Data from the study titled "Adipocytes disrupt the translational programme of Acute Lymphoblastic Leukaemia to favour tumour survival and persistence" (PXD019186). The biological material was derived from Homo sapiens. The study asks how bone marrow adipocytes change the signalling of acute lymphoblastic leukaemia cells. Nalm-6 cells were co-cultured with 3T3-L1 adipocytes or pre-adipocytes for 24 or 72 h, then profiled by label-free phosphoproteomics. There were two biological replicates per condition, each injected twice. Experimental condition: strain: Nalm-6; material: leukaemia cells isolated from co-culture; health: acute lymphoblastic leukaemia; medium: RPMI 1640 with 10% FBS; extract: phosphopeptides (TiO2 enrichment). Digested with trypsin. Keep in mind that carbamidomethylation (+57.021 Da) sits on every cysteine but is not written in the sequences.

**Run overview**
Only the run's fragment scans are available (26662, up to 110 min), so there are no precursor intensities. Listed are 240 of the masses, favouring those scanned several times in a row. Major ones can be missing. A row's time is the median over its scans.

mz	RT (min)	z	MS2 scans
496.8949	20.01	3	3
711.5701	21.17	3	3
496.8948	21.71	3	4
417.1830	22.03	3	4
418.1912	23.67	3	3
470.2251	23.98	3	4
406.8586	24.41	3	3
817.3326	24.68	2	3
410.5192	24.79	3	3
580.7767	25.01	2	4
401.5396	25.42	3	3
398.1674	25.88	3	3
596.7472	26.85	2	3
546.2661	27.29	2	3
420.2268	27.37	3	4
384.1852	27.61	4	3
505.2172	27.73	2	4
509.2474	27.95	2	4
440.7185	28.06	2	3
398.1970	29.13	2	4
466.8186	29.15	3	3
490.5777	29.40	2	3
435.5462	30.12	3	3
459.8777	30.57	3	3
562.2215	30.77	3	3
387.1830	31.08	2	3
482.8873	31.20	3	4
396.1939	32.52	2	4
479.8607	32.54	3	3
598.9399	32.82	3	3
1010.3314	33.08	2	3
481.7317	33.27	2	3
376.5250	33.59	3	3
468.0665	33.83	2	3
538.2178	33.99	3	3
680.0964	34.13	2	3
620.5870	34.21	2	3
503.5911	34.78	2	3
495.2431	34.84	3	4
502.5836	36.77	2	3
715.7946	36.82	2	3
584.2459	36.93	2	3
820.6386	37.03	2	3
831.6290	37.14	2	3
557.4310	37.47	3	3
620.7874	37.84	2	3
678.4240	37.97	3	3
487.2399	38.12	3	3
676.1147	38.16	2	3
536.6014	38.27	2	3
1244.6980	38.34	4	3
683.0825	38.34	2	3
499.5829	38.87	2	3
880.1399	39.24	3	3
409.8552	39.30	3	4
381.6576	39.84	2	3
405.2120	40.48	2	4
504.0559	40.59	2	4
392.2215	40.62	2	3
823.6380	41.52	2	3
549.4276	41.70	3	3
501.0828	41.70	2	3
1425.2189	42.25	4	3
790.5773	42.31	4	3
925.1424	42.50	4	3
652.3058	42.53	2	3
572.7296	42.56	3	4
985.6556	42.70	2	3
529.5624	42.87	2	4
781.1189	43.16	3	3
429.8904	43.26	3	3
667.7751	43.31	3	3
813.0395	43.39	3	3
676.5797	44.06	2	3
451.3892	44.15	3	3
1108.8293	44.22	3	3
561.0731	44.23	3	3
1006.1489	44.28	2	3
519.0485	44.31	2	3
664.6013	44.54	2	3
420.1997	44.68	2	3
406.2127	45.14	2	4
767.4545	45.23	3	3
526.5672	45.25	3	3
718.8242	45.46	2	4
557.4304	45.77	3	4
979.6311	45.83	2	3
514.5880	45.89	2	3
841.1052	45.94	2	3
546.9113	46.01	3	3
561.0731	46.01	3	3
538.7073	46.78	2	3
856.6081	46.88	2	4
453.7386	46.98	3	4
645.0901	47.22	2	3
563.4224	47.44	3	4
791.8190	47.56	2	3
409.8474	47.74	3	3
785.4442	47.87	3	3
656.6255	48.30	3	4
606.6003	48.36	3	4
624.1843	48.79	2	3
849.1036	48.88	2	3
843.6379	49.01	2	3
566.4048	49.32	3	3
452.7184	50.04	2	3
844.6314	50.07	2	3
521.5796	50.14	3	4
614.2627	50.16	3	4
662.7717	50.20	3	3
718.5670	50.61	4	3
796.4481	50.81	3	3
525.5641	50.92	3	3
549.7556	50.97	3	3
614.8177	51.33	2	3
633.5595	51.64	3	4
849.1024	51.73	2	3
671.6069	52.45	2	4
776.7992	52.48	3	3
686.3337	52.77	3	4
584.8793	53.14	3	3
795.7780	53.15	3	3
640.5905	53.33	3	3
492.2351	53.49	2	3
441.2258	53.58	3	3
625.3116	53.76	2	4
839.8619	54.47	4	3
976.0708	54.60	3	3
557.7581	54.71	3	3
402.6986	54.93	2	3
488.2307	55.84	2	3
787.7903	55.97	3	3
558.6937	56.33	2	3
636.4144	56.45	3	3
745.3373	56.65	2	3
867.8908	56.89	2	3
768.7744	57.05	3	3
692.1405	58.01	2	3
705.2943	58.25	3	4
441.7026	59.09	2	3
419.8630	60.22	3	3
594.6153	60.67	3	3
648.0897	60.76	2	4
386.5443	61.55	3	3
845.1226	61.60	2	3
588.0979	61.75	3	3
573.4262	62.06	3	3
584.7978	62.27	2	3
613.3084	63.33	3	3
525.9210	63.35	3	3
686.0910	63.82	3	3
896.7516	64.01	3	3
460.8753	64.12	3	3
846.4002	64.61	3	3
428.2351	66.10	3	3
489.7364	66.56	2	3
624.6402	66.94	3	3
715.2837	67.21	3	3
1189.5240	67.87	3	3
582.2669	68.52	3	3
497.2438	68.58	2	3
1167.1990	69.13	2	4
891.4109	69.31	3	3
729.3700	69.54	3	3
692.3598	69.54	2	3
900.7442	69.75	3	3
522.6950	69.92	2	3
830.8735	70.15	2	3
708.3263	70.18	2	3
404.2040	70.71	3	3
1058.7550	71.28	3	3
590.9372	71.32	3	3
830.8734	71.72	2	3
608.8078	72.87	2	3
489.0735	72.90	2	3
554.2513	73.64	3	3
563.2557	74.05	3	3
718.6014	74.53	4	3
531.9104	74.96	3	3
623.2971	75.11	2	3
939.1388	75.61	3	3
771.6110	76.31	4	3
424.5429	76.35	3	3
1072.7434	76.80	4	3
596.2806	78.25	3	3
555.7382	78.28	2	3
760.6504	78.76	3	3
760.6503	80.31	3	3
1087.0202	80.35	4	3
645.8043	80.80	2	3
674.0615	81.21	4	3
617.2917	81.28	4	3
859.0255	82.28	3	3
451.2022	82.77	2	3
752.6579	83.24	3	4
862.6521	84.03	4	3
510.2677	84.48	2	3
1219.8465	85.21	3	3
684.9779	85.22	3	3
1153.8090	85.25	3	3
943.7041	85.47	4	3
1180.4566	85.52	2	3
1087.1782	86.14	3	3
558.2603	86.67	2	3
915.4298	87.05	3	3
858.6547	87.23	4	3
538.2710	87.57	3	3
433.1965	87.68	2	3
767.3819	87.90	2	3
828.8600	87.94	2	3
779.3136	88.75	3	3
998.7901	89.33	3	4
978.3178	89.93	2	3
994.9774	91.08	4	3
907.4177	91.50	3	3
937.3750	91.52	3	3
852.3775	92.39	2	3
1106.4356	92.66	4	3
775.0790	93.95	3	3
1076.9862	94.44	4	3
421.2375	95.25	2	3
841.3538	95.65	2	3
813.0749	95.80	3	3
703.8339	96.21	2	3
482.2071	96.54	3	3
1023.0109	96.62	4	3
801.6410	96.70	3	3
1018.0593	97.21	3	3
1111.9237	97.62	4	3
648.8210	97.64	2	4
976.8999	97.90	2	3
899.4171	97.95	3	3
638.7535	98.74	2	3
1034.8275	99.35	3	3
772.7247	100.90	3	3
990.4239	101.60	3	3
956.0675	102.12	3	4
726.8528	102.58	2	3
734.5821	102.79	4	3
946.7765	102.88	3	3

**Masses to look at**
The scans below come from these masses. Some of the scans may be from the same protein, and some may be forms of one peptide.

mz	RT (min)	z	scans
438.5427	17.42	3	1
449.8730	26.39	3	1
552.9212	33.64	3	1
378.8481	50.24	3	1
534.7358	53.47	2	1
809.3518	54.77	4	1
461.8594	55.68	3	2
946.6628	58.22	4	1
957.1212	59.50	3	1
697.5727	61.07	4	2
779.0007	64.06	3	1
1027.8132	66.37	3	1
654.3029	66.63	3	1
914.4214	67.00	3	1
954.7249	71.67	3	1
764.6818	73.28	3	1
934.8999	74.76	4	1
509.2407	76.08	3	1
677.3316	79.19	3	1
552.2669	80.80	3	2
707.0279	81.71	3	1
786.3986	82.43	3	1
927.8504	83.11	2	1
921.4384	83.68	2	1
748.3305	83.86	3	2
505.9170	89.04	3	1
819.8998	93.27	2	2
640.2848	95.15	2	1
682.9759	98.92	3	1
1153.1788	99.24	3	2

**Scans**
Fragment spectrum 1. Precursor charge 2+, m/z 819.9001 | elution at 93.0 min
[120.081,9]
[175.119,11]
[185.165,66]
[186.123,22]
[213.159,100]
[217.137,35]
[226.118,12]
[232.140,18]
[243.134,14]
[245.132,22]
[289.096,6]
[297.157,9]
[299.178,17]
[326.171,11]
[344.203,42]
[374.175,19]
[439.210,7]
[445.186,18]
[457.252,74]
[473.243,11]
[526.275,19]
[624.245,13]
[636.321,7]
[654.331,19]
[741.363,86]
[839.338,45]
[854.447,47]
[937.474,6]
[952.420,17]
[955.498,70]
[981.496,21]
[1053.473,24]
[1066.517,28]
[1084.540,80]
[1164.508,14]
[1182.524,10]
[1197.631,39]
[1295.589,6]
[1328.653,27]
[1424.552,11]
Shortlist:
- LVMLETLSQS(ph)PQGR 0.99
Source protein: Poly(rC)-binding protein 1 (PCBP1, Q15365)
Annotated peaks: 175.119 y1+ | 185.165 a2+ | 213.159 b2+ | 217.137 int. ML-CO | 226.118 int. PQ | 232.140 y2+ | 243.134 int. LE | 245.132 int. ML | 344.203 b3+ | 374.175 int. MLE | 457.252 y4+ | 473.243 int. VMLE | 526.275 y5-H3PO4+ | 624.245 y5+ | 654.331 y6-H3PO4+ | 741.363 y7-H3PO4+ | 839.338 y7+ | 854.447 y8-H3PO4+ | 952.420 y8+ | 955.498 y9-H3PO4+ | 1053.473 y9+ | 1084.540 y10-H3PO4+ | 1164.508 y10-H2O+ | 1197.631 y11-H3PO4+ | 1295.589 y11+ | 1328.653 y12-H3PO4+

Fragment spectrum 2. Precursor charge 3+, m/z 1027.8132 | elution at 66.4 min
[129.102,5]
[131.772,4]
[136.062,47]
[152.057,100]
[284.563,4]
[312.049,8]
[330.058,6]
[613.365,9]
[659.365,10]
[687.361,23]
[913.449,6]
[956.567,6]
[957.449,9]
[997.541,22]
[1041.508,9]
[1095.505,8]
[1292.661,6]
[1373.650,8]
Shortlist:
- ARPSQFPEQSSSAQQNGSVSDIS(ph)PVQAAK 0.50
- ARPSQFPEQSSSAQQNGSVS(ph)DISPVQAAK 0.10
Source protein: Kinesin-like protein KIF2A (KIF2A, O00139), if the peptide is right
Annotated peaks for the first candidate: 129.102 y1-H2O+ | 613.365 y6+ | 659.365 a6+ | 687.361 b6+ | 913.449 b8+ | 1041.508 b9+ | 1095.505 y10+ | 1373.650 b13+

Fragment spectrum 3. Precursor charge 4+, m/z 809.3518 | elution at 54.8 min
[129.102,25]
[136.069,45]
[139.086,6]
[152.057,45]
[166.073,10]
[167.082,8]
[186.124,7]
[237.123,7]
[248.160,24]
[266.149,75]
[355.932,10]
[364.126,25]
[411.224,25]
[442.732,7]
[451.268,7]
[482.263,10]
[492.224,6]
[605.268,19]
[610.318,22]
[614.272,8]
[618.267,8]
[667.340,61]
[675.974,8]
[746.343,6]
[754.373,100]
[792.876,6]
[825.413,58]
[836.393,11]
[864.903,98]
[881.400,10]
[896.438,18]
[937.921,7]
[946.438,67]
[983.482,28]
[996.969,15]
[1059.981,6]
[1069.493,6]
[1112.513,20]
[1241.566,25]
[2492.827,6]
Shortlist:
- S(ph)PVGKS(ph)PPSTGSTYGSSQKEESAASGGAAYTK 0.80
- S(ph)PVGKSPPSTGS(ph)TYGSSQKEESAASGGAAYTK 0.10
- S(ph)PVGKSPPS(ph)TGSTYGSSQKEESAASGGAAYTK 0.05
Source protein: Thyroid hormone receptor-associated protein 3 (THRAP3, Q9Y2W1)
Annotated peaks for the first candidate: 129.102 y1-H2O+ | 167.082 b2-H3PO4+ | 186.124 int. GK | 248.160 y2+ | 266.149 b3-H3PO4+ | 364.126 b3+ | 411.224 y3+ | 451.268 b5-H3PO4+ | 482.263 y4+ | 610.318 y6+ | 618.267 b6-H3PO4+ | 667.340 y7+ | 754.373 y8+ | 792.876 y16++ | 825.413 y9+ | 836.393 y17++ | 864.903 y18++ | 896.438 y10+ | 937.921 y19-NH3++ | 946.438 y19++ | 983.482 y11+ | 996.969 y20++ | 1059.981 y22-H2O++ | 1112.513 y12+ | 1241.566 y13+

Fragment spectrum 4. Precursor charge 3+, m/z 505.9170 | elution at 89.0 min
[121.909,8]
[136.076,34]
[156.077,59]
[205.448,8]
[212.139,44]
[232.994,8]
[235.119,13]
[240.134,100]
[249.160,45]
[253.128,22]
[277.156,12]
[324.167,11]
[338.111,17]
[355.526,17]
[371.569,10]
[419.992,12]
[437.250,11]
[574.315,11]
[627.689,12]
Shortlist:
- S(ph)GLIYLTNHIAPH 0.98
Source protein: DNA-binding protein Ikaros (IKZF1, Q13422)
Annotated peaks: 136.076 Imm-Y | 156.077 y1+ | 235.119 y2-H2O+ | 240.134 b3-H3PO4+ | 249.160 int. IY-CO | 253.128 y2+ | 277.156 int. IY | 324.167 y3+ | 338.111 b3+ | 437.250 y4+ | 574.315 y5+

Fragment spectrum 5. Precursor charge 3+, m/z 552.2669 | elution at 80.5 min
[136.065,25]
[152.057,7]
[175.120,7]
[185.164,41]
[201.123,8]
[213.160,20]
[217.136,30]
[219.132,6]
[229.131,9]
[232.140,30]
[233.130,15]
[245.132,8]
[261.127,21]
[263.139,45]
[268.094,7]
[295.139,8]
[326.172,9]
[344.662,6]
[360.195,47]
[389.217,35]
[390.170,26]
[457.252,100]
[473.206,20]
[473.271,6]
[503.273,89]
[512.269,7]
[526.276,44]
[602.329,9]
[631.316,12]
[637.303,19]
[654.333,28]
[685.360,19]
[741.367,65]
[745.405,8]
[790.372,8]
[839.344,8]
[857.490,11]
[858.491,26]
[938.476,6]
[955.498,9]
Compared with scan 1, the neutral mass is about 15.99 Da heavier. Recurring here: scan 1's b2+, y1+, y2+, y4+ and y7+. Shifted by that mass: that scan's b3+ to 360.195.
Shortlist:
- LVM(ox)LETLSQS(ph)PQGR 0.98
Source protein: Poly(rC)-binding protein 1 (PCBP1, Q15365)
Annotated peaks: 175.120 y1+ | 185.164 a2+ | 201.123 int. LS | 213.160 b2+ | 229.131 y4++ | 232.140 y2+ | 233.130 int. M(ox)L-CO | 261.127 int. M(ox)L | 360.195 b3+ | 390.170 int. M(ox)LE | 457.252 y4+ | 526.276 y5-H3PO4+ | 602.329 b5+ | 654.333 y6-H3PO4+ | 685.360 b6-H2O+ | 741.367 y7-H3PO4+ | 839.344 y7+ | 955.498 y9-H3PO4+

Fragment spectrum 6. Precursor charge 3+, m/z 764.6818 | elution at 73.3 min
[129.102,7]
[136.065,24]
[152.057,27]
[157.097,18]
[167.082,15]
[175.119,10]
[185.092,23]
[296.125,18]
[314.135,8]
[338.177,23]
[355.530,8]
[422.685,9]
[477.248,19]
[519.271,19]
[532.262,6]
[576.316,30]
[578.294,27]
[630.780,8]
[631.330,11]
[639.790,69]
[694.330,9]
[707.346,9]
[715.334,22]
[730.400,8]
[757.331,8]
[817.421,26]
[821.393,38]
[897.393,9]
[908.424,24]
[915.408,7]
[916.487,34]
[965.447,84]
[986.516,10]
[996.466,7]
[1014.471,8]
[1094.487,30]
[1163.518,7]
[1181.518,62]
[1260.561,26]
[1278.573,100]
Shortlist:
- T(ph)PAAPASPAAVPSEGSGGSTTGWR 0.50
- TPAAPAS(ph)PAAVPSEGSGGSTTGWR 0.35
Source protein: Major centromere autoantigen B (CENPB, P07199)
Annotated peaks for the first candidate: 157.097 int. SP-CO | 167.082 int. SP-H2O | 175.119 y1+ | 185.092 int. SP | 296.125 int. PSE-H2O | 314.135 int. PSE | 519.271 y4+ | 578.294 b7-H3PO4+ | 630.780 y13-H2O++ | 639.790 y13++ | 707.346 y6+ | 817.421 b10-H3PO4+ | 821.393 y8+ | 897.393 b10-H2O+ | 908.424 y9+ | 916.487 b11-H3PO4+ | 965.447 y10+ | 996.466 b11-H2O+ | 1014.471 b11+ | 1094.487 y11+ | 1163.518 y12-H2O+ | 1181.518 y12+ | 1260.561 y13-H2O+ | 1278.573 y13+

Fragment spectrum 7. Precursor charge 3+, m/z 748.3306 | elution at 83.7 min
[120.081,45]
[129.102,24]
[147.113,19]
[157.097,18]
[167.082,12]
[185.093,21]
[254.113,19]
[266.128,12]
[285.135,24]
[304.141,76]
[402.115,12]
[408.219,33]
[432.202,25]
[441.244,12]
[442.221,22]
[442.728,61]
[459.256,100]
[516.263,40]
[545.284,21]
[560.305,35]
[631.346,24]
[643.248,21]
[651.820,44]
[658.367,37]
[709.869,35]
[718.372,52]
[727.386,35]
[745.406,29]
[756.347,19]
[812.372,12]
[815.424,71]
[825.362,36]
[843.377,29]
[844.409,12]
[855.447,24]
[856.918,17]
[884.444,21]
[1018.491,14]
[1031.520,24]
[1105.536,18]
Shortlist:
- S(ph)PHQLLSPSSFS(ph)PSATPSQK 0.98
Source protein: DNA polymerase alpha subunit B (POLA2, Q14181)
Annotated peaks: 120.081 Imm-F | 129.102 y1-H2O+ | 147.113 y1+ | 157.097 int. SP-CO | 167.082 b2-H3PO4+ | 185.093 int. SP | 304.141 b3-H3PO4+ | 402.115 b3+ | 408.219 y8++ | 432.202 b4-H3PO4+ | 441.244 y4-H2O+ | 442.728 y9-H3PO4++ | 459.256 y4+ | 516.263 y10-H3PO4++ | 545.284 b5-H3PO4+ | 560.305 y5+ | 631.346 y6+ | 651.820 y13-H3PO4++ | 658.367 b6-H3PO4+ | 718.372 y7+ | 745.406 b7-H3PO4+ | 756.347 b6+ | 815.424 y8+ | 825.362 b7-H2O+ | 843.377 b7+ | 884.444 y9-H3PO4+ | 1031.520 y10-H3PO4+

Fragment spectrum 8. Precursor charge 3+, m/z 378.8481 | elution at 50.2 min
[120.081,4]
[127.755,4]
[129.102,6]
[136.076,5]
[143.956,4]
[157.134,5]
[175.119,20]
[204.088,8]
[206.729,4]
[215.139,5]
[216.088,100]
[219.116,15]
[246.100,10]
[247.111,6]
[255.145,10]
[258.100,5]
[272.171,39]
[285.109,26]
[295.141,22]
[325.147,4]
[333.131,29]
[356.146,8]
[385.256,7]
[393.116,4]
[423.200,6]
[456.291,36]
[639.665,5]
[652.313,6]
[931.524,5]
Shortlist:
- S(ph)PQQSAALPR 0.98
Source protein: Condensin-2 complex subunit H2 (NCAPH2, Q6IBW4)
Annotated peaks: 175.119 y1+ | 255.145 y2-NH3+ | 272.171 y2+ | 295.141 b3-H3PO4+ | 385.256 y3+ | 393.116 b3+ | 423.200 b4-H3PO4+ | 456.291 y4+

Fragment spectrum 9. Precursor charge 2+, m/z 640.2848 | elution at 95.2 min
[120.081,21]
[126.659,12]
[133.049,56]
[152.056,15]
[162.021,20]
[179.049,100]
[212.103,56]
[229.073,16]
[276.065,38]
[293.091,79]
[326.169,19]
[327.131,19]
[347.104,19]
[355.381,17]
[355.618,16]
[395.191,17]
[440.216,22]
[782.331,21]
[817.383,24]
Shortlist:
- NPDIFTEVANC 0.99
Source protein: E3 ubiquitin-protein ligase HUWE1 (HUWE1, Q7Z6Z7)
Annotated peaks: 120.081 Imm-F | 179.049 y1+ | 212.103 b2+ | 276.065 y2-NH3+ | 293.091 y2+ | 327.131 b3+ | 347.104 y3-NH3+ | 440.216 b4+ | 817.383 b7+

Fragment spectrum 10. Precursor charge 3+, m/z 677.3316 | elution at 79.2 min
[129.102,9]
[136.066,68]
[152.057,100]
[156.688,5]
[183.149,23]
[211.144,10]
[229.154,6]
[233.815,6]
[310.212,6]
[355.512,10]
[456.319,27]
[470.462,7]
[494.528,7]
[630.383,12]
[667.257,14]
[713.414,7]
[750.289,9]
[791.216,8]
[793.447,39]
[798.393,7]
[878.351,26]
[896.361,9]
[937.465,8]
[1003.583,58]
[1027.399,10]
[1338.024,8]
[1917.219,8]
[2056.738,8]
Shortlist:
- RSS(ph)QGATQMPLYSSPIVK 0.45
- RS(ph)SQGATQMPLYSSPIVK 0.45
Source protein: Hormone-sensitive lipase (LIPE, Q05469)
Annotated peaks for the first candidate: 129.102 y1-H2O+ | 183.149 int. PL-CO | 211.144 int. PL | 229.154 y2-NH3+ | 310.212 int. PIV | 456.319 y4+ | 630.383 y6+ | 667.257 b6+ | 750.289 b7-H2O+ | 793.447 y7+ | 798.393 b8-H3PO4+ | 878.351 b8-H2O+ | 896.361 b8+ | 1003.583 y9+ | 1027.399 b9+

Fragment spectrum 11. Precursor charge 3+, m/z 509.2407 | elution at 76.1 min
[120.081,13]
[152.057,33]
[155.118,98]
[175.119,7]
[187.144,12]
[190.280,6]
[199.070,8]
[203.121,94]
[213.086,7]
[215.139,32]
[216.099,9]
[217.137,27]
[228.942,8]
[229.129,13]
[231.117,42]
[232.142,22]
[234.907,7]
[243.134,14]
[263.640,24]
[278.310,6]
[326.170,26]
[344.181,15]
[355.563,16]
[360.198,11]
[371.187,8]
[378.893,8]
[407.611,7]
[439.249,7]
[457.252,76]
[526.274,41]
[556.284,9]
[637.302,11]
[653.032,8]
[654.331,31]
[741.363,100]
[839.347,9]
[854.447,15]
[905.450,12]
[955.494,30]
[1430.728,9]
Against scan 1, the neutral mass is about 113.09 Da lighter. The peaks in common include that scan's y1+, y2+, y4+ and y7+. Moved by the same mass: that scan's b3+ to 231.117 (b2+ here).
Shortlist:
- VMLETLSQS(ph)PQGR 0.99
Source protein: Poly(rC)-binding protein 1 (PCBP1, Q15365)
Annotated peaks: 175.119 y1+ | 187.144 int. TL-CO | 203.121 a2+ | 215.139 int. TL | 216.099 int. SQ | 229.129 y4++ | 231.117 b2+ | 232.142 y2+ | 243.134 int. LE | 263.640 y5-H3PO4++ | 326.170 int. LET-H2O | 344.181 int. LET | 360.198 y3+ | 371.187 y7-H3PO4++ | 457.252 y4+ | 526.274 y5-H3PO4+ | 556.284 b5-H2O+ | 654.331 y6-H3PO4+ | 741.363 y7-H3PO4+ | 839.347 y7+ | 854.447 y8-H3PO4+ | 955.494 y9-H3PO4+

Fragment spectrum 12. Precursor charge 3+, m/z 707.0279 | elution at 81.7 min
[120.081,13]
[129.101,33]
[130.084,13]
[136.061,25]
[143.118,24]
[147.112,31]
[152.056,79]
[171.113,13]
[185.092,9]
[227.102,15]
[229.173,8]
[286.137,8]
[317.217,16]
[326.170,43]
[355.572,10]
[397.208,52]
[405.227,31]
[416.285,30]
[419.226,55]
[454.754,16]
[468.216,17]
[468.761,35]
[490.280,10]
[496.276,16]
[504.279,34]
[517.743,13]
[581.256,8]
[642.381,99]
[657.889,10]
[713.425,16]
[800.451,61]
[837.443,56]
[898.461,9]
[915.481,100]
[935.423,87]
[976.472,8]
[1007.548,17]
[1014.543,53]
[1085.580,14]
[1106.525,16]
Shortlist:
- SPSSKPS(ph)LAVAVDSAPEVAVK 0.30
- SPS(ph)SKPSLAVAVDSAPEVAVK 0.30
- S(ph)PSSKPSLAVAVDSAPEVAVK 0.20
- SPSS(ph)KPSLAVAVDSAPEVAVK 0.20
Source protein: Pre-mRNA-processing factor 17 (CDC40, O60508)
Annotated peaks for the first candidate: 129.101 y1-H2O+ | 130.084 y1-NH3+ | 143.118 int. AV-CO | 147.112 y1+ | 171.113 int. AV | 185.092 b2+ | 227.102 int. PE | 286.137 int. AVD | 317.217 y3+ | 326.170 int. PEV | 397.208 int. APEV | 416.285 y4+ | 419.226 b9-H3PO4++ | 468.216 b9++ | 468.761 b10-H3PO4++ | 496.276 int. PEVAV | 504.279 b11-H3PO4++ | 517.743 b10++ | 642.381 y6+ | 713.425 y7+ | 800.451 y8+ | 837.443 b9-H3PO4+ | 898.461 y9-NH3+ | 915.481 y9+ | 935.423 b9+ | 1007.548 b11-H3PO4+ | 1014.543 y10+ | 1085.580 y11+

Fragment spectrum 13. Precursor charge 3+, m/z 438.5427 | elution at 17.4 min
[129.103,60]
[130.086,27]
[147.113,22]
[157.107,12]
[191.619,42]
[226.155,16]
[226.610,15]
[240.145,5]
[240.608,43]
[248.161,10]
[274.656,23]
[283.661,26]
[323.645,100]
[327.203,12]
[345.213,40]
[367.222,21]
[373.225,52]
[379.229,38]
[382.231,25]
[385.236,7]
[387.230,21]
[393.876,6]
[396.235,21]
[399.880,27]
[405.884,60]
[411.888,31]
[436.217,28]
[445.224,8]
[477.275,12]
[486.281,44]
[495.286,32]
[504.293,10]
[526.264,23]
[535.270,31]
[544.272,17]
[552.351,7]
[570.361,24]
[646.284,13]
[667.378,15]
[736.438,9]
Shortlist:
- RRS(ph)PS(ph)PKPTK 0.99
Source protein: RNA-binding protein with serine-rich domain 1 (RNPS1, Q15287)
Annotated peaks: 129.103 y1-H2O+ | 130.086 y1-NH3+ | 147.113 y1+ | 157.107 b2++ | 191.619 b3-H3PO4++ | 226.155 int. PK | 240.145 b4-H3PO4++ | 240.608 b3++ | 248.161 y2+ | 323.645 b5-H3PO4++ | 327.203 y3-H2O+ | 345.213 y3+ | 382.231 b3-H3PO4+ | 405.884 parent-H3PO4+++ | 436.217 b7-H3PO4++ | 535.270 b9-H3PO4++ | 552.351 y5-H2O+ | 570.361 y5+ | 646.284 b5-H3PO4+ | 736.438 y7-H3PO4+

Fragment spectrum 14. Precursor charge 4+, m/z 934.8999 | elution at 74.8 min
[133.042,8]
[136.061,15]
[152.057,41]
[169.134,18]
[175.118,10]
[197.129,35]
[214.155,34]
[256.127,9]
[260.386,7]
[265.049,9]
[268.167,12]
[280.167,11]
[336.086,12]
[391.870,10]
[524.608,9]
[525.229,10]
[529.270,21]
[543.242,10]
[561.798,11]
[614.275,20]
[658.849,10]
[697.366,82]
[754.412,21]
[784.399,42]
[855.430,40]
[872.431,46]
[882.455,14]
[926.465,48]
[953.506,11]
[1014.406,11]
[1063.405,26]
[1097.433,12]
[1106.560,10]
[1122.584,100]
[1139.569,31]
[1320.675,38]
Shortlist:
- SPASAEAPGDS(ph)GERSEGEAMEICSEPVAASPAPAGER 0.40
- SPASAEAPGDSGERS(ph)EGEAMEICSEPVAASPAPAGER 0.40
- SPASAEAPGDSGERSEGEAMEICS(ph)EPVAASPAPAGER 0.05
Source protein: Zinc finger protein 511 (ZNF511, Q8NB15)
Annotated peaks for the first candidate: 133.042 Imm-C(cam) | 169.134 int. PV-CO | 175.118 y1+ | 197.129 int. PV | 256.127 b3+ | 268.167 int. PVA | 525.229 b6-H2O+ | 529.270 y5+ | 543.242 b6+ | 561.798 y12++ | 614.275 b7+ | 697.366 y7+ | 784.399 y8+ | 855.430 y9+ | 926.465 y10+ | 1014.406 b21-H3PO4++ | 1063.405 b21++ | 1122.584 y12+ | 1320.675 y14-H2O+

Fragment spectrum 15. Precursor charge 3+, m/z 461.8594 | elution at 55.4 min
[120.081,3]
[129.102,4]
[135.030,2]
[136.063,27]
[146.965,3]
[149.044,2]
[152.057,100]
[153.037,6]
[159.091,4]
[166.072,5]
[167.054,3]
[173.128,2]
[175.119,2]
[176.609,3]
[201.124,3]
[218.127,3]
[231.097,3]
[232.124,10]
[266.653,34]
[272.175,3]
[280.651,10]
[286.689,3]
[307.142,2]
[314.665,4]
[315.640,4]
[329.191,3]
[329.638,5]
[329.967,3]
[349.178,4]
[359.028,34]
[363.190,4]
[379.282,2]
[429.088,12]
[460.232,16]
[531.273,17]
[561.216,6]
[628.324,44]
Shortlist:
- S(ph)RGPT(ph)PPAMGPR 0.99
Source protein: MAP7 domain-containing protein 1 (MAP7D1, Q3KQU3)
Annotated peaks: 175.119 y1+ | 272.175 y2+ | 314.665 y6++ | 329.191 y3+ | 329.638 b6-H3PO4++ | 363.190 y7++ | 460.232 y4+ | 531.273 y5+ | 561.216 b5-H3PO4+ | 628.324 y6+

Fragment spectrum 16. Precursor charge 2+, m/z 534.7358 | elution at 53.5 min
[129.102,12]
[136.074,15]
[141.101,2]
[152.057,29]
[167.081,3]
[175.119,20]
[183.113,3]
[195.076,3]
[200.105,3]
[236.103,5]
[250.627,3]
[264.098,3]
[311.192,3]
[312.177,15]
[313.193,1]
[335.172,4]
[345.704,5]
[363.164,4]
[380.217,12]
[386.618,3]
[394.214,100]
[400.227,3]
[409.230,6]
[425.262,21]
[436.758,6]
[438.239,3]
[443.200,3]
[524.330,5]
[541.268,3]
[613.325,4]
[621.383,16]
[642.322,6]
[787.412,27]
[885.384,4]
Shortlist:
- LS(ph)S(ph)PVLHR 0.99
Source protein: Drebrin (DBN1, Q16643)
Annotated peaks: 175.119 y1+ | 183.113 b2-H3PO4+ | 311.192 y5++ | 312.177 y2+ | 345.704 y6-H3PO4++ | 425.262 y3+ | 524.330 y4+ | 621.383 y5+

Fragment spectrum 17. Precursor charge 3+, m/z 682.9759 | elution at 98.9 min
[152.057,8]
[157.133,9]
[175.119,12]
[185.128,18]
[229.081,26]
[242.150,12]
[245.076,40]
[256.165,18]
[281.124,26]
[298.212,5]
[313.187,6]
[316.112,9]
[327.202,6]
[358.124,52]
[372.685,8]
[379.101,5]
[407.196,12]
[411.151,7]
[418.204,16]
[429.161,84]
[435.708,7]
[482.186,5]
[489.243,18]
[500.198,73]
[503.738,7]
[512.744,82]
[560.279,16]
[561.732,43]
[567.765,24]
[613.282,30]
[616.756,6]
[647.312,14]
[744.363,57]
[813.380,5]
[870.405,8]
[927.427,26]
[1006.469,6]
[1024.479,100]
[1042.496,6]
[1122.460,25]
Shortlist:
- (ac)-ADEAALALQPGGS(ph)PSAAGADR 0.99
Source protein: NAD-dependent protein deacetylase sirtuin-1 (SIRT1, Q96EB6)
Annotated peaks: 157.133 int. AL-CO | 175.119 y1+ | 185.128 int. AL | 229.081 b2+ | 242.150 int. LQ | 245.076 int. DE | 256.165 int. AAL | 298.212 int. LAL | 313.187 int. ALQ | 316.112 int. DEA | 327.202 int. AALA | 358.124 b3+ | 372.685 y8++ | 379.101 int. PGGS(ph) | 407.196 y9-H3PO4++ | 411.151 b4-H2O+ | 418.204 y4+ | 429.161 b4+ | 435.708 y10-H3PO4++ | 482.186 b5-H2O+ | 489.243 y5+ | 500.198 b5+ | 512.744 y12-H3PO4++ | 560.279 y6+ | 561.732 y12++ | 613.282 b6+ | 616.756 y13-H2O++ | 647.312 y7+ | 744.363 y8+ | 813.380 y9-H3PO4+ | 870.405 y10-H3PO4+ | 927.427 y11-H3PO4+ | 1024.479 y12-H3PO4+ | 1122.460 y12+

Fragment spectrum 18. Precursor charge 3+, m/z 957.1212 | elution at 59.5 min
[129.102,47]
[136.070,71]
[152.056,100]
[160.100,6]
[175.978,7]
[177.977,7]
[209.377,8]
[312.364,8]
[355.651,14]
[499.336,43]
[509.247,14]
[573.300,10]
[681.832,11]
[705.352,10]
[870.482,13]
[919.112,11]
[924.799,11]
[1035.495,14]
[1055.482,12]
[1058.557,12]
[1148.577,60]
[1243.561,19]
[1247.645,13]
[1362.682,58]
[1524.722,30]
Shortlist:
- KVTGTEGSSSTLVDYTSTSSTGGS(ph)PVRK 0.80
- KVTGTEGSSSTLVDYTSTSST(ph)GGSPVRK 0.05
Source protein: E3 ubiquitin-protein ligase RBBP6 (RBBP6, Q7Z6E9)
Annotated peaks for the first candidate: 129.102 y1-H2O+ | 499.336 y4+ | 509.247 b11-H2O++ | 573.300 y12-H3PO4++ | 681.832 b14++ | 705.352 y6-H2O+ | 870.482 y9-H3PO4+ | 1035.495 b11+ | 1055.482 y10+ | 1058.557 y11-H3PO4+ | 1148.577 b12+ | 1243.561 y12+ | 1247.645 b13+ | 1362.682 b14+ | 1524.722 y15-H3PO4+

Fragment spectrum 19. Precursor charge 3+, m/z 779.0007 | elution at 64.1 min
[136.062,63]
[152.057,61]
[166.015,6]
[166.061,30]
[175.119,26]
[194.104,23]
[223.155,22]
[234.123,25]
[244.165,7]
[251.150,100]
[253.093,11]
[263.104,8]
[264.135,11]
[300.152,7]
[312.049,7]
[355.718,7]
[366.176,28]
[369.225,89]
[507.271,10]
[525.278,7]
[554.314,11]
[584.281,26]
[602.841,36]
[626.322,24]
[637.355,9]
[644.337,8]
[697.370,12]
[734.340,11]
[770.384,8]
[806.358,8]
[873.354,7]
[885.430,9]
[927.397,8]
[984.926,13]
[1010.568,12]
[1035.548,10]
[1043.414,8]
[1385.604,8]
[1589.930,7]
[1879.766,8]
Shortlist:
- LHDFLAHSSEES(ph)EETSSPPR 0.35
- LHDFLAHSSEESEETSS(ph)PPR 0.20
- LHDFLAHS(ph)SEESEETSSPPR 0.15
- LHDFLAHSS(ph)EESEETSSPPR 0.15
Source protein: Transcriptional regulator ATRX (ATRX, P46100)
Annotated peaks for the first candidate: 175.119 y1+ | 223.155 a2+ | 251.150 b2+ | 253.093 int. HD | 263.104 int. DF | 366.176 b3+ | 369.225 y3+ | 525.278 y5-H2O+ | 626.322 b5+ | 644.337 y6+ | 697.370 b6+ | 806.358 y15-H3PO4++ | 1879.766 b16+

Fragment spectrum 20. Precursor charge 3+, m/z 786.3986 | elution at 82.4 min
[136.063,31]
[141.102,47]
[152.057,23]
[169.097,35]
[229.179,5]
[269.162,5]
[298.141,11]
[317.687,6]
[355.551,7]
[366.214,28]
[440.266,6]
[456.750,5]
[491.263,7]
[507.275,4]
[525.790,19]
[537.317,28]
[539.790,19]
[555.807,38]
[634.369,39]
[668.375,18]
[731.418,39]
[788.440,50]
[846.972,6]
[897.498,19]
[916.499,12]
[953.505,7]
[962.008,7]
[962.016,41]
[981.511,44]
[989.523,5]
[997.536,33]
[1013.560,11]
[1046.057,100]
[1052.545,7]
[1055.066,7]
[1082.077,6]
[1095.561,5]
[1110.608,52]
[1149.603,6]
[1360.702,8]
Shortlist: unidentified

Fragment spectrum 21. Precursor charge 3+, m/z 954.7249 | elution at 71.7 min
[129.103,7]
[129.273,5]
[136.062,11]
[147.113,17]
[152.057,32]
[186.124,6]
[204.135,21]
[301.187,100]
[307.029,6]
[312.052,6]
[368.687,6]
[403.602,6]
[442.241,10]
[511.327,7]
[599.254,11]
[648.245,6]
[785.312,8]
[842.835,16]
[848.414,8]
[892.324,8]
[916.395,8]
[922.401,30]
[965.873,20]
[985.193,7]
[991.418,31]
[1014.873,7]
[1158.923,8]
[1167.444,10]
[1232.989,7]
Shortlist:
- GRLDSSEMDHS(ph)ENEDYTMSSPLPGK 0.80
Source protein: Sister chromatid cohesion protein PDS5 homolog B (PDS5B, Q9NTI5), if the peptide is right
Annotated peaks: 129.103 y1-H2O+ | 147.113 y1+ | 186.124 y2-H2O+ | 204.135 y2+ | 301.187 y3+ | 442.241 b4+ | 511.327 y5+ | 599.254 b11-H3PO4++ | 648.245 b11++ | 785.312 b14-H3PO4++ | 842.835 b15-H3PO4++ | 991.418 b9+ | 1014.873 b17-H2O++ | 1167.444 y20++

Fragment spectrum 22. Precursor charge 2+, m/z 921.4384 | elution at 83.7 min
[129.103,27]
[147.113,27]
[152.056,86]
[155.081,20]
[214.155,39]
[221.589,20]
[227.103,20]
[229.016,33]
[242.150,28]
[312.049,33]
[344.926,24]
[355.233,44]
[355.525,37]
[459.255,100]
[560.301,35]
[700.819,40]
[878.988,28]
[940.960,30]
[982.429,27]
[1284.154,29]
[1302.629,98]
Compared with scan 7, this peptide measures about 401.11 Da lighter. Recurring here: scan 7's y1+, y4+ and y5+. Shifted by that mass: scan 7's b6+ to 355.233 (b3+ here).
Shortlist:
- QLLSPSSFS(ph)PSATPSQK 0.65
- QLLSPSSFSPS(ph)ATPSQK 0.20
Source protein: DNA polymerase alpha subunit B (POLA2, Q14181)
Annotated peaks for the first candidate: 129.103 y1-H2O+ | 147.113 y1+ | 214.155 a2+ | 242.150 b2+ | 355.233 b3+ | 459.255 y4+ | 560.301 y5+ | 982.429 y9+ | 1302.629 y13-H3PO4+

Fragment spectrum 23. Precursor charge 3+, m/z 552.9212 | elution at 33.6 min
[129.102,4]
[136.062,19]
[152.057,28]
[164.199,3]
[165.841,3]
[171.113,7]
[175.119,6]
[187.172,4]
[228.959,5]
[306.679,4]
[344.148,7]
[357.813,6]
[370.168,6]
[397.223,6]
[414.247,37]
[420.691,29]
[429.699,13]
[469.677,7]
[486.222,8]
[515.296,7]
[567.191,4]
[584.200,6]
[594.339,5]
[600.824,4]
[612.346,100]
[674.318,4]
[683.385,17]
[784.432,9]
Shortlist:
- S(ph)HHAASTTTAPTPAAR 0.95
Source protein: E3 ubiquitin-protein ligase HUWE1 (HUWE1, Q7Z6Z7)
Annotated peaks: 175.119 y1+ | 306.679 y6++ | 344.148 b3-H3PO4+ | 397.223 y4-NH3+ | 414.247 y4+ | 486.222 b5-H3PO4+ | 515.296 y5+ | 584.200 b5+ | 594.339 y6-H2O+ | 612.346 y6+ | 683.385 y7+ | 784.432 y8+

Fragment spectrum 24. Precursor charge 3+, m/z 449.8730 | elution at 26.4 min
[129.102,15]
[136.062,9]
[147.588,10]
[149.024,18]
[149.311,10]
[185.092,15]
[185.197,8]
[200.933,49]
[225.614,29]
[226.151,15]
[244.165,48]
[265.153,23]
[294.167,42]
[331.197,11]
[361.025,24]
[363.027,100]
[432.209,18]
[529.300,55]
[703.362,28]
Shortlist:
- RHSS(ph)PSSPTSPK 0.75
- RHS(ph)SPSSPTSPK 0.25
Source protein: Cyclin-dependent kinase 14 (CDK14, O94921)
Annotated peaks for the first candidate: 129.102 y1-H2O+ | 147.588 b2++ | 185.092 int. PS | 225.614 b4-H3PO4++ | 244.165 y2+ | 265.153 y5++ | 294.167 b2+ | 331.197 y3+ | 529.300 y5+ | 703.362 y7+

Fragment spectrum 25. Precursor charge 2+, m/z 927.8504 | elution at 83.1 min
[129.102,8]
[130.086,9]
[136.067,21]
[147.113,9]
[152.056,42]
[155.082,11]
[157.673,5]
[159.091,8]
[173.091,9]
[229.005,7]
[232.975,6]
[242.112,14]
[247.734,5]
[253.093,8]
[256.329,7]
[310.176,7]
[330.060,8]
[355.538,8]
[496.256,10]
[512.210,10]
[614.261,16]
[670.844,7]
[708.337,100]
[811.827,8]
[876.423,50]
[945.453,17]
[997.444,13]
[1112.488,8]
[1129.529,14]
Shortlist:
- ATSSS(ph)NPSS(ph)PAPDWYK 0.40
- ATS(ph)SSNPSS(ph)PAPDWYK 0.30
- ATSS(ph)SNPSS(ph)PAPDWYK 0.15
- AT(ph)SSSNPSS(ph)PAPDWYK 0.05
Source protein: Transcriptional regulator ATRX (ATRX, P46100)
Annotated peaks for the first candidate: 129.102 y1-H2O+ | 130.086 y1-NH3+ | 147.113 y1+ | 155.082 b2-H2O+ | 159.091 Imm-W | 173.091 b2+ | 242.112 b3-H2O+ | 310.176 y2+ | 496.256 y3+ | 614.261 y10++ | 708.337 y5+ | 876.423 y7+ | 945.453 y8-H3PO4+ | 1129.529 y10-H3PO4+

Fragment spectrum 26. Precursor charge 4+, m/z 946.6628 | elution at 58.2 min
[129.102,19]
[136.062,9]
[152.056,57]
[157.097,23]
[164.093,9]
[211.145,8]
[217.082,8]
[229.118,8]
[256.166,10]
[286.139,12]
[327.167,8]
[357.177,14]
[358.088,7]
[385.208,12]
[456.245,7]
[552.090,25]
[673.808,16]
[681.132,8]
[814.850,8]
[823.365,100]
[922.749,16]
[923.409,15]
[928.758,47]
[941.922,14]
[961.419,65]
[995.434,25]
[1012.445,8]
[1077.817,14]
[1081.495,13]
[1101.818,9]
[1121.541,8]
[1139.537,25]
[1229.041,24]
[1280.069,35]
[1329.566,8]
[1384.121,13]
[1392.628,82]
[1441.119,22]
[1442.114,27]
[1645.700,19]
Shortlist:
- VGVEASEETPQTSSSSARPGT(ph)PSDHQSQEASQFER 0.55
- VGVEASEETPQTS(ph)SSSARPGTPSDHQSQEASQFER 0.10
- VGVEASEETPQTSS(ph)SSARPGTPSDHQSQEASQFER 0.05
- VGVEASEETPQTSSS(ph)SARPGTPSDHQSQEASQFER 0.05
Source protein: GRB10-interacting GYF protein 2 (GIGYF2, Q6Y7W6), if the peptide is right
Annotated peaks for the first candidate: 129.102 a2+ | 157.097 b2+ | 217.082 int. SE | 229.118 int. VE | 256.166 b3+ | 286.139 int. GVE | 327.167 int. TPQ | 357.177 int. GVEA | 385.208 b4+ | 456.245 b5+ | 673.808 y11++ | 814.850 y14-NH3++ | 823.365 y14++ | 941.922 y17-H3PO4++ | 961.419 y26+++ | 1081.495 y9+ | 1280.069 y24-H3PO4++ | 1392.628 y26-H3PO4++

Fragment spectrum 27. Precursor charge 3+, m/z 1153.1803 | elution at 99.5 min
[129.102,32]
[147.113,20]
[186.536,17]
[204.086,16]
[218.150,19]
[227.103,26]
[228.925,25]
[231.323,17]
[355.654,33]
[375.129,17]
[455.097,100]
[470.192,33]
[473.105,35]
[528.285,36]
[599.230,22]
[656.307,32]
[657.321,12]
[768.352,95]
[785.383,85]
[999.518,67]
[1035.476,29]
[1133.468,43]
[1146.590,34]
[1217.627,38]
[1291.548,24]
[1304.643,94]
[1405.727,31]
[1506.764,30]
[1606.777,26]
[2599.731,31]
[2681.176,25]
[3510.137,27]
Shortlist:
- KTPEGDAS(ph)PSTPEENETTTTSAFTIQEYFAK 0.55
- KT(ph)PEGDASPSTPEENETTTTSAFTIQEYFAK 0.30
Source protein: PIN2/TERF1-interacting telomerase inhibitor 1 (PINX1, Q96BK5)
Annotated peaks for the first candidate: 129.102 y1-H2O+ | 147.113 y1+ | 218.150 y2+ | 227.103 int. PE | 470.192 int. PEEN | 528.285 y4+ | 599.230 int. PEENE | 657.321 y5+ | 768.352 b8-H3PO4+ | 785.383 y6+ | 999.518 y8+ | 1133.468 b11-H2O+ | 1146.590 y9+ | 1217.627 y10+ | 1304.643 y11+ | 1405.727 y12+ | 1506.764 y13+

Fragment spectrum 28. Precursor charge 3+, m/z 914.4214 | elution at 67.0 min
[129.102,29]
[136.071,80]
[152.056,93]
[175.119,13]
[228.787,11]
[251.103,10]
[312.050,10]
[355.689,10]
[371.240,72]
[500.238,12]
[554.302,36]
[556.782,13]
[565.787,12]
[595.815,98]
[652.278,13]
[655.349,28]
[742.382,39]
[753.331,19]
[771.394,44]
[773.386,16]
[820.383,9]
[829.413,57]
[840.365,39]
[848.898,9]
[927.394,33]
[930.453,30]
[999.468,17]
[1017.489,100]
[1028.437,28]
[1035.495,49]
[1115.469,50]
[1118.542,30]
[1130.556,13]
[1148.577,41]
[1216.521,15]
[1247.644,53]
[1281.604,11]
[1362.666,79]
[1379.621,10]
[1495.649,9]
Shortlist:
- KVTGTEGSSSTLVDYTSTSSTGGS(ph)PVR 0.99
Source protein: E3 ubiquitin-protein ligase RBBP6 (RBBP6, Q7Z6E9)
Annotated peaks: 175.119 y1+ | 371.240 y3+ | 554.302 y6-H3PO4+ | 565.787 b12-H2O++ | 652.278 y6+ | 655.349 b7-H2O+ | 742.382 b8-H2O+ | 753.331 y7+ | 829.413 b9-H2O+ | 840.365 y8+ | 848.898 b17-NH3++ | 927.394 y9+ | 930.453 y10-H3PO4+ | 1017.489 b11-H2O+ | 1028.437 y10+ | 1035.495 b11+ | 1115.469 y11+ | 1118.542 y12-H3PO4+ | 1130.556 b12-H2O+ | 1148.577 b12+ | 1216.521 y12+ | 1247.644 b13+ | 1281.604 y13-H3PO4+ | 1362.666 b14+

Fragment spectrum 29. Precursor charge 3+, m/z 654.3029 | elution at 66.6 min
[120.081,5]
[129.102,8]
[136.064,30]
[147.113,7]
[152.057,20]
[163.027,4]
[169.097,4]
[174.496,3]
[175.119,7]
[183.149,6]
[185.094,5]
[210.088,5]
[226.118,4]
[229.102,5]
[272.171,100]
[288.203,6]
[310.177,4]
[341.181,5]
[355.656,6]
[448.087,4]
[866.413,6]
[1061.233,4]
Shortlist: none found

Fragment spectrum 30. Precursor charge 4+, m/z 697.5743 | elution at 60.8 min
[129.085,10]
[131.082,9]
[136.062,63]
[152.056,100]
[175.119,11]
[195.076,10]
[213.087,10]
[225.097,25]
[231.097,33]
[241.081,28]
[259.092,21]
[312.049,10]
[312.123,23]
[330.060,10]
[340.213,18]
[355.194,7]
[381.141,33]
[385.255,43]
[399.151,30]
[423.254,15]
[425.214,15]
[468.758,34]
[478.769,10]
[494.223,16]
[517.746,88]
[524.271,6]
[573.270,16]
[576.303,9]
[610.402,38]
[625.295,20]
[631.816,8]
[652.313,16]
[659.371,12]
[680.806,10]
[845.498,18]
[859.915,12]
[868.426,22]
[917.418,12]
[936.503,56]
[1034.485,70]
Shortlist:
- EEASLLSHSPGTSNQSQPCS(ph)PKPIR 0.90
Source protein: mRNA (2'-O-methyladenosine-N(6)-)-methyltransferase (PCIF1, Q9H4Z3)
Annotated peaks: 175.119 y1+ | 225.097 int. SH | 231.097 a2+ | 241.081 b2-H2O+ | 259.092 b2+ | 312.123 b3-H2O+ | 340.213 y6-H3PO4++ | 385.255 y3+ | 399.151 b4-H2O+ | 425.214 int. LSHS | 468.758 y8-H3PO4++ | 517.746 y8++ | 576.303 y10-H3PO4++ | 610.402 y5+ | 625.295 y10++ | 680.806 y11-NH3++ | 868.426 y16-H3PO4++ | 917.418 y16++ | 936.503 y8-H3PO4+ | 1034.485 y8+

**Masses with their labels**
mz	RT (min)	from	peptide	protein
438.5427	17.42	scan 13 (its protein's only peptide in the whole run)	RRS(ph)PS(ph)PKPTK	RNPS1 (rests on one peptide)
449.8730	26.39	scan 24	RHSS(ph)PSSPTSPK (site uncertain)	CDK14
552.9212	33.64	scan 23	S(ph)HHAASTTTAPTPAAR	HUWE1
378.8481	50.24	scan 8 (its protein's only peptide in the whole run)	S(ph)PQQSAALPR	NCAPH2 (rests on one peptide)
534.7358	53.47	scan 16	LS(ph)S(ph)PVLHR	DBN1
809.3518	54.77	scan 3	S(ph)PVGKS(ph)PPSTGSTYGSSQKEESAASGGAAYTK (site uncertain)	THRAP3
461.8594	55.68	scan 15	S(ph)RGPT(ph)PPAMGPR	MAP7D1
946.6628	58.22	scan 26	VGVEASEETPQTSSSSARPGT(ph)PSDHQSQEASQFER (uncertain)	GIGYF2, if the peptide is right
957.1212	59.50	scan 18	KVTGTEGSSSTLVDYTSTSSTGGS(ph)PVRK (site uncertain)	RBBP6
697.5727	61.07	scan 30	EEASLLSHSPGTSNQSQPCS(ph)PKPIR	PCIF1
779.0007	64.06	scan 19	LHDFLAHSSEES(ph)EETSSPPR (site uncertain)	ATRX
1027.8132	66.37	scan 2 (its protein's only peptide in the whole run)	ARPSQFPEQSSSAQQNGSVSDIS(ph)PVQAAK (uncertain)	KIF2A, if the peptide is right (rests on one peptide)
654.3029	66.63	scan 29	unlabelled	-
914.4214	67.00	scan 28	KVTGTEGSSSTLVDYTSTSSTGGS(ph)PVR	RBBP6
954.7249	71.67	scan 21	GRLDSSEMDHS(ph)ENEDYTMSSPLPGK (uncertain)	PDS5B, if the peptide is right
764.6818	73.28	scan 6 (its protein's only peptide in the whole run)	T(ph)PAAPASPAAVPSEGSGGSTTGWR (site uncertain)	CENPB (rests on one peptide)
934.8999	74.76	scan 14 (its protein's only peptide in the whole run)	SPASAEAPGDS(ph)GERSEGEAMEICSEPVAASPAPAGER (site uncertain)	ZNF511 (rests on one peptide)
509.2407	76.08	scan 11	VMLETLSQS(ph)PQGR	PCBP1
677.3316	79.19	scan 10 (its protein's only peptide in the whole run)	RSS(ph)QGATQMPLYSSPIVK (site uncertain)	LIPE (rests on one peptide)
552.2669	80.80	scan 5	LVM(ox)LETLSQS(ph)PQGR	PCBP1
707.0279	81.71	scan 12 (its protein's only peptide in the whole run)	SPSSKPS(ph)LAVAVDSAPEVAVK (site uncertain)	CDC40 (rests on one peptide)
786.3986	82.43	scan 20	unlabelled	-
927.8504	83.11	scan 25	ATSSS(ph)NPSS(ph)PAPDWYK (site uncertain)	ATRX
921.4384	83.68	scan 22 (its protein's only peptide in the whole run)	QLLSPSSFS(ph)PSATPSQK (site uncertain)	POLA2 (rests on one peptide)
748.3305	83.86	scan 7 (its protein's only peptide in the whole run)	S(ph)PHQLLSPSSFS(ph)PSATPSQK	POLA2 (rests on one peptide)
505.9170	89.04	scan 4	S(ph)GLIYLTNHIAPH	IKZF1
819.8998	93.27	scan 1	LVMLETLSQS(ph)PQGR	PCBP1
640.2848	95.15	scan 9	NPDIFTEVANC	HUWE1
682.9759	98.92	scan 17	(ac)-ADEAALALQPGGS(ph)PSAAGADR	SIRT1
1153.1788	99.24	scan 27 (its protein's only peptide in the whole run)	KTPEGDAS(ph)PSTPEENETTTTSAFTIQEYFAK (site uncertain)	PINX1 (rests on one peptide)

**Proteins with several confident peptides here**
- Scans 1, 5 and 11: 2 peptides of Poly(rC)-binding protein 1 (PCBP1, Q15365). These scans cover residues 164-177 of its 356 residues.
- Scans 7 and 22: 2 peptides of DNA polymerase alpha subunit B (POLA2, Q14181). These scans cover residues 141-160 of its 598 residues.
- Scans 9 and 23: 2 peptides of E3 ubiquitin-protein ligase HUWE1 (HUWE1, Q7Z6Z7). These scans cover residues 1084-1099 and 1881-1891 of its 4374 residues.
- Scans 18 and 28: 2 peptides of E3 ubiquitin-protein ligase RBBP6 (RBBP6, Q7Z6E9). These scans cover residues 1254-1281 of its 1792 residues.
- Scans 19 and 25: 2 peptides of Transcriptional regulator ATRX (ATRX, P46100). These scans cover residues 18-37 and 1988-2003 of its 2492 residues.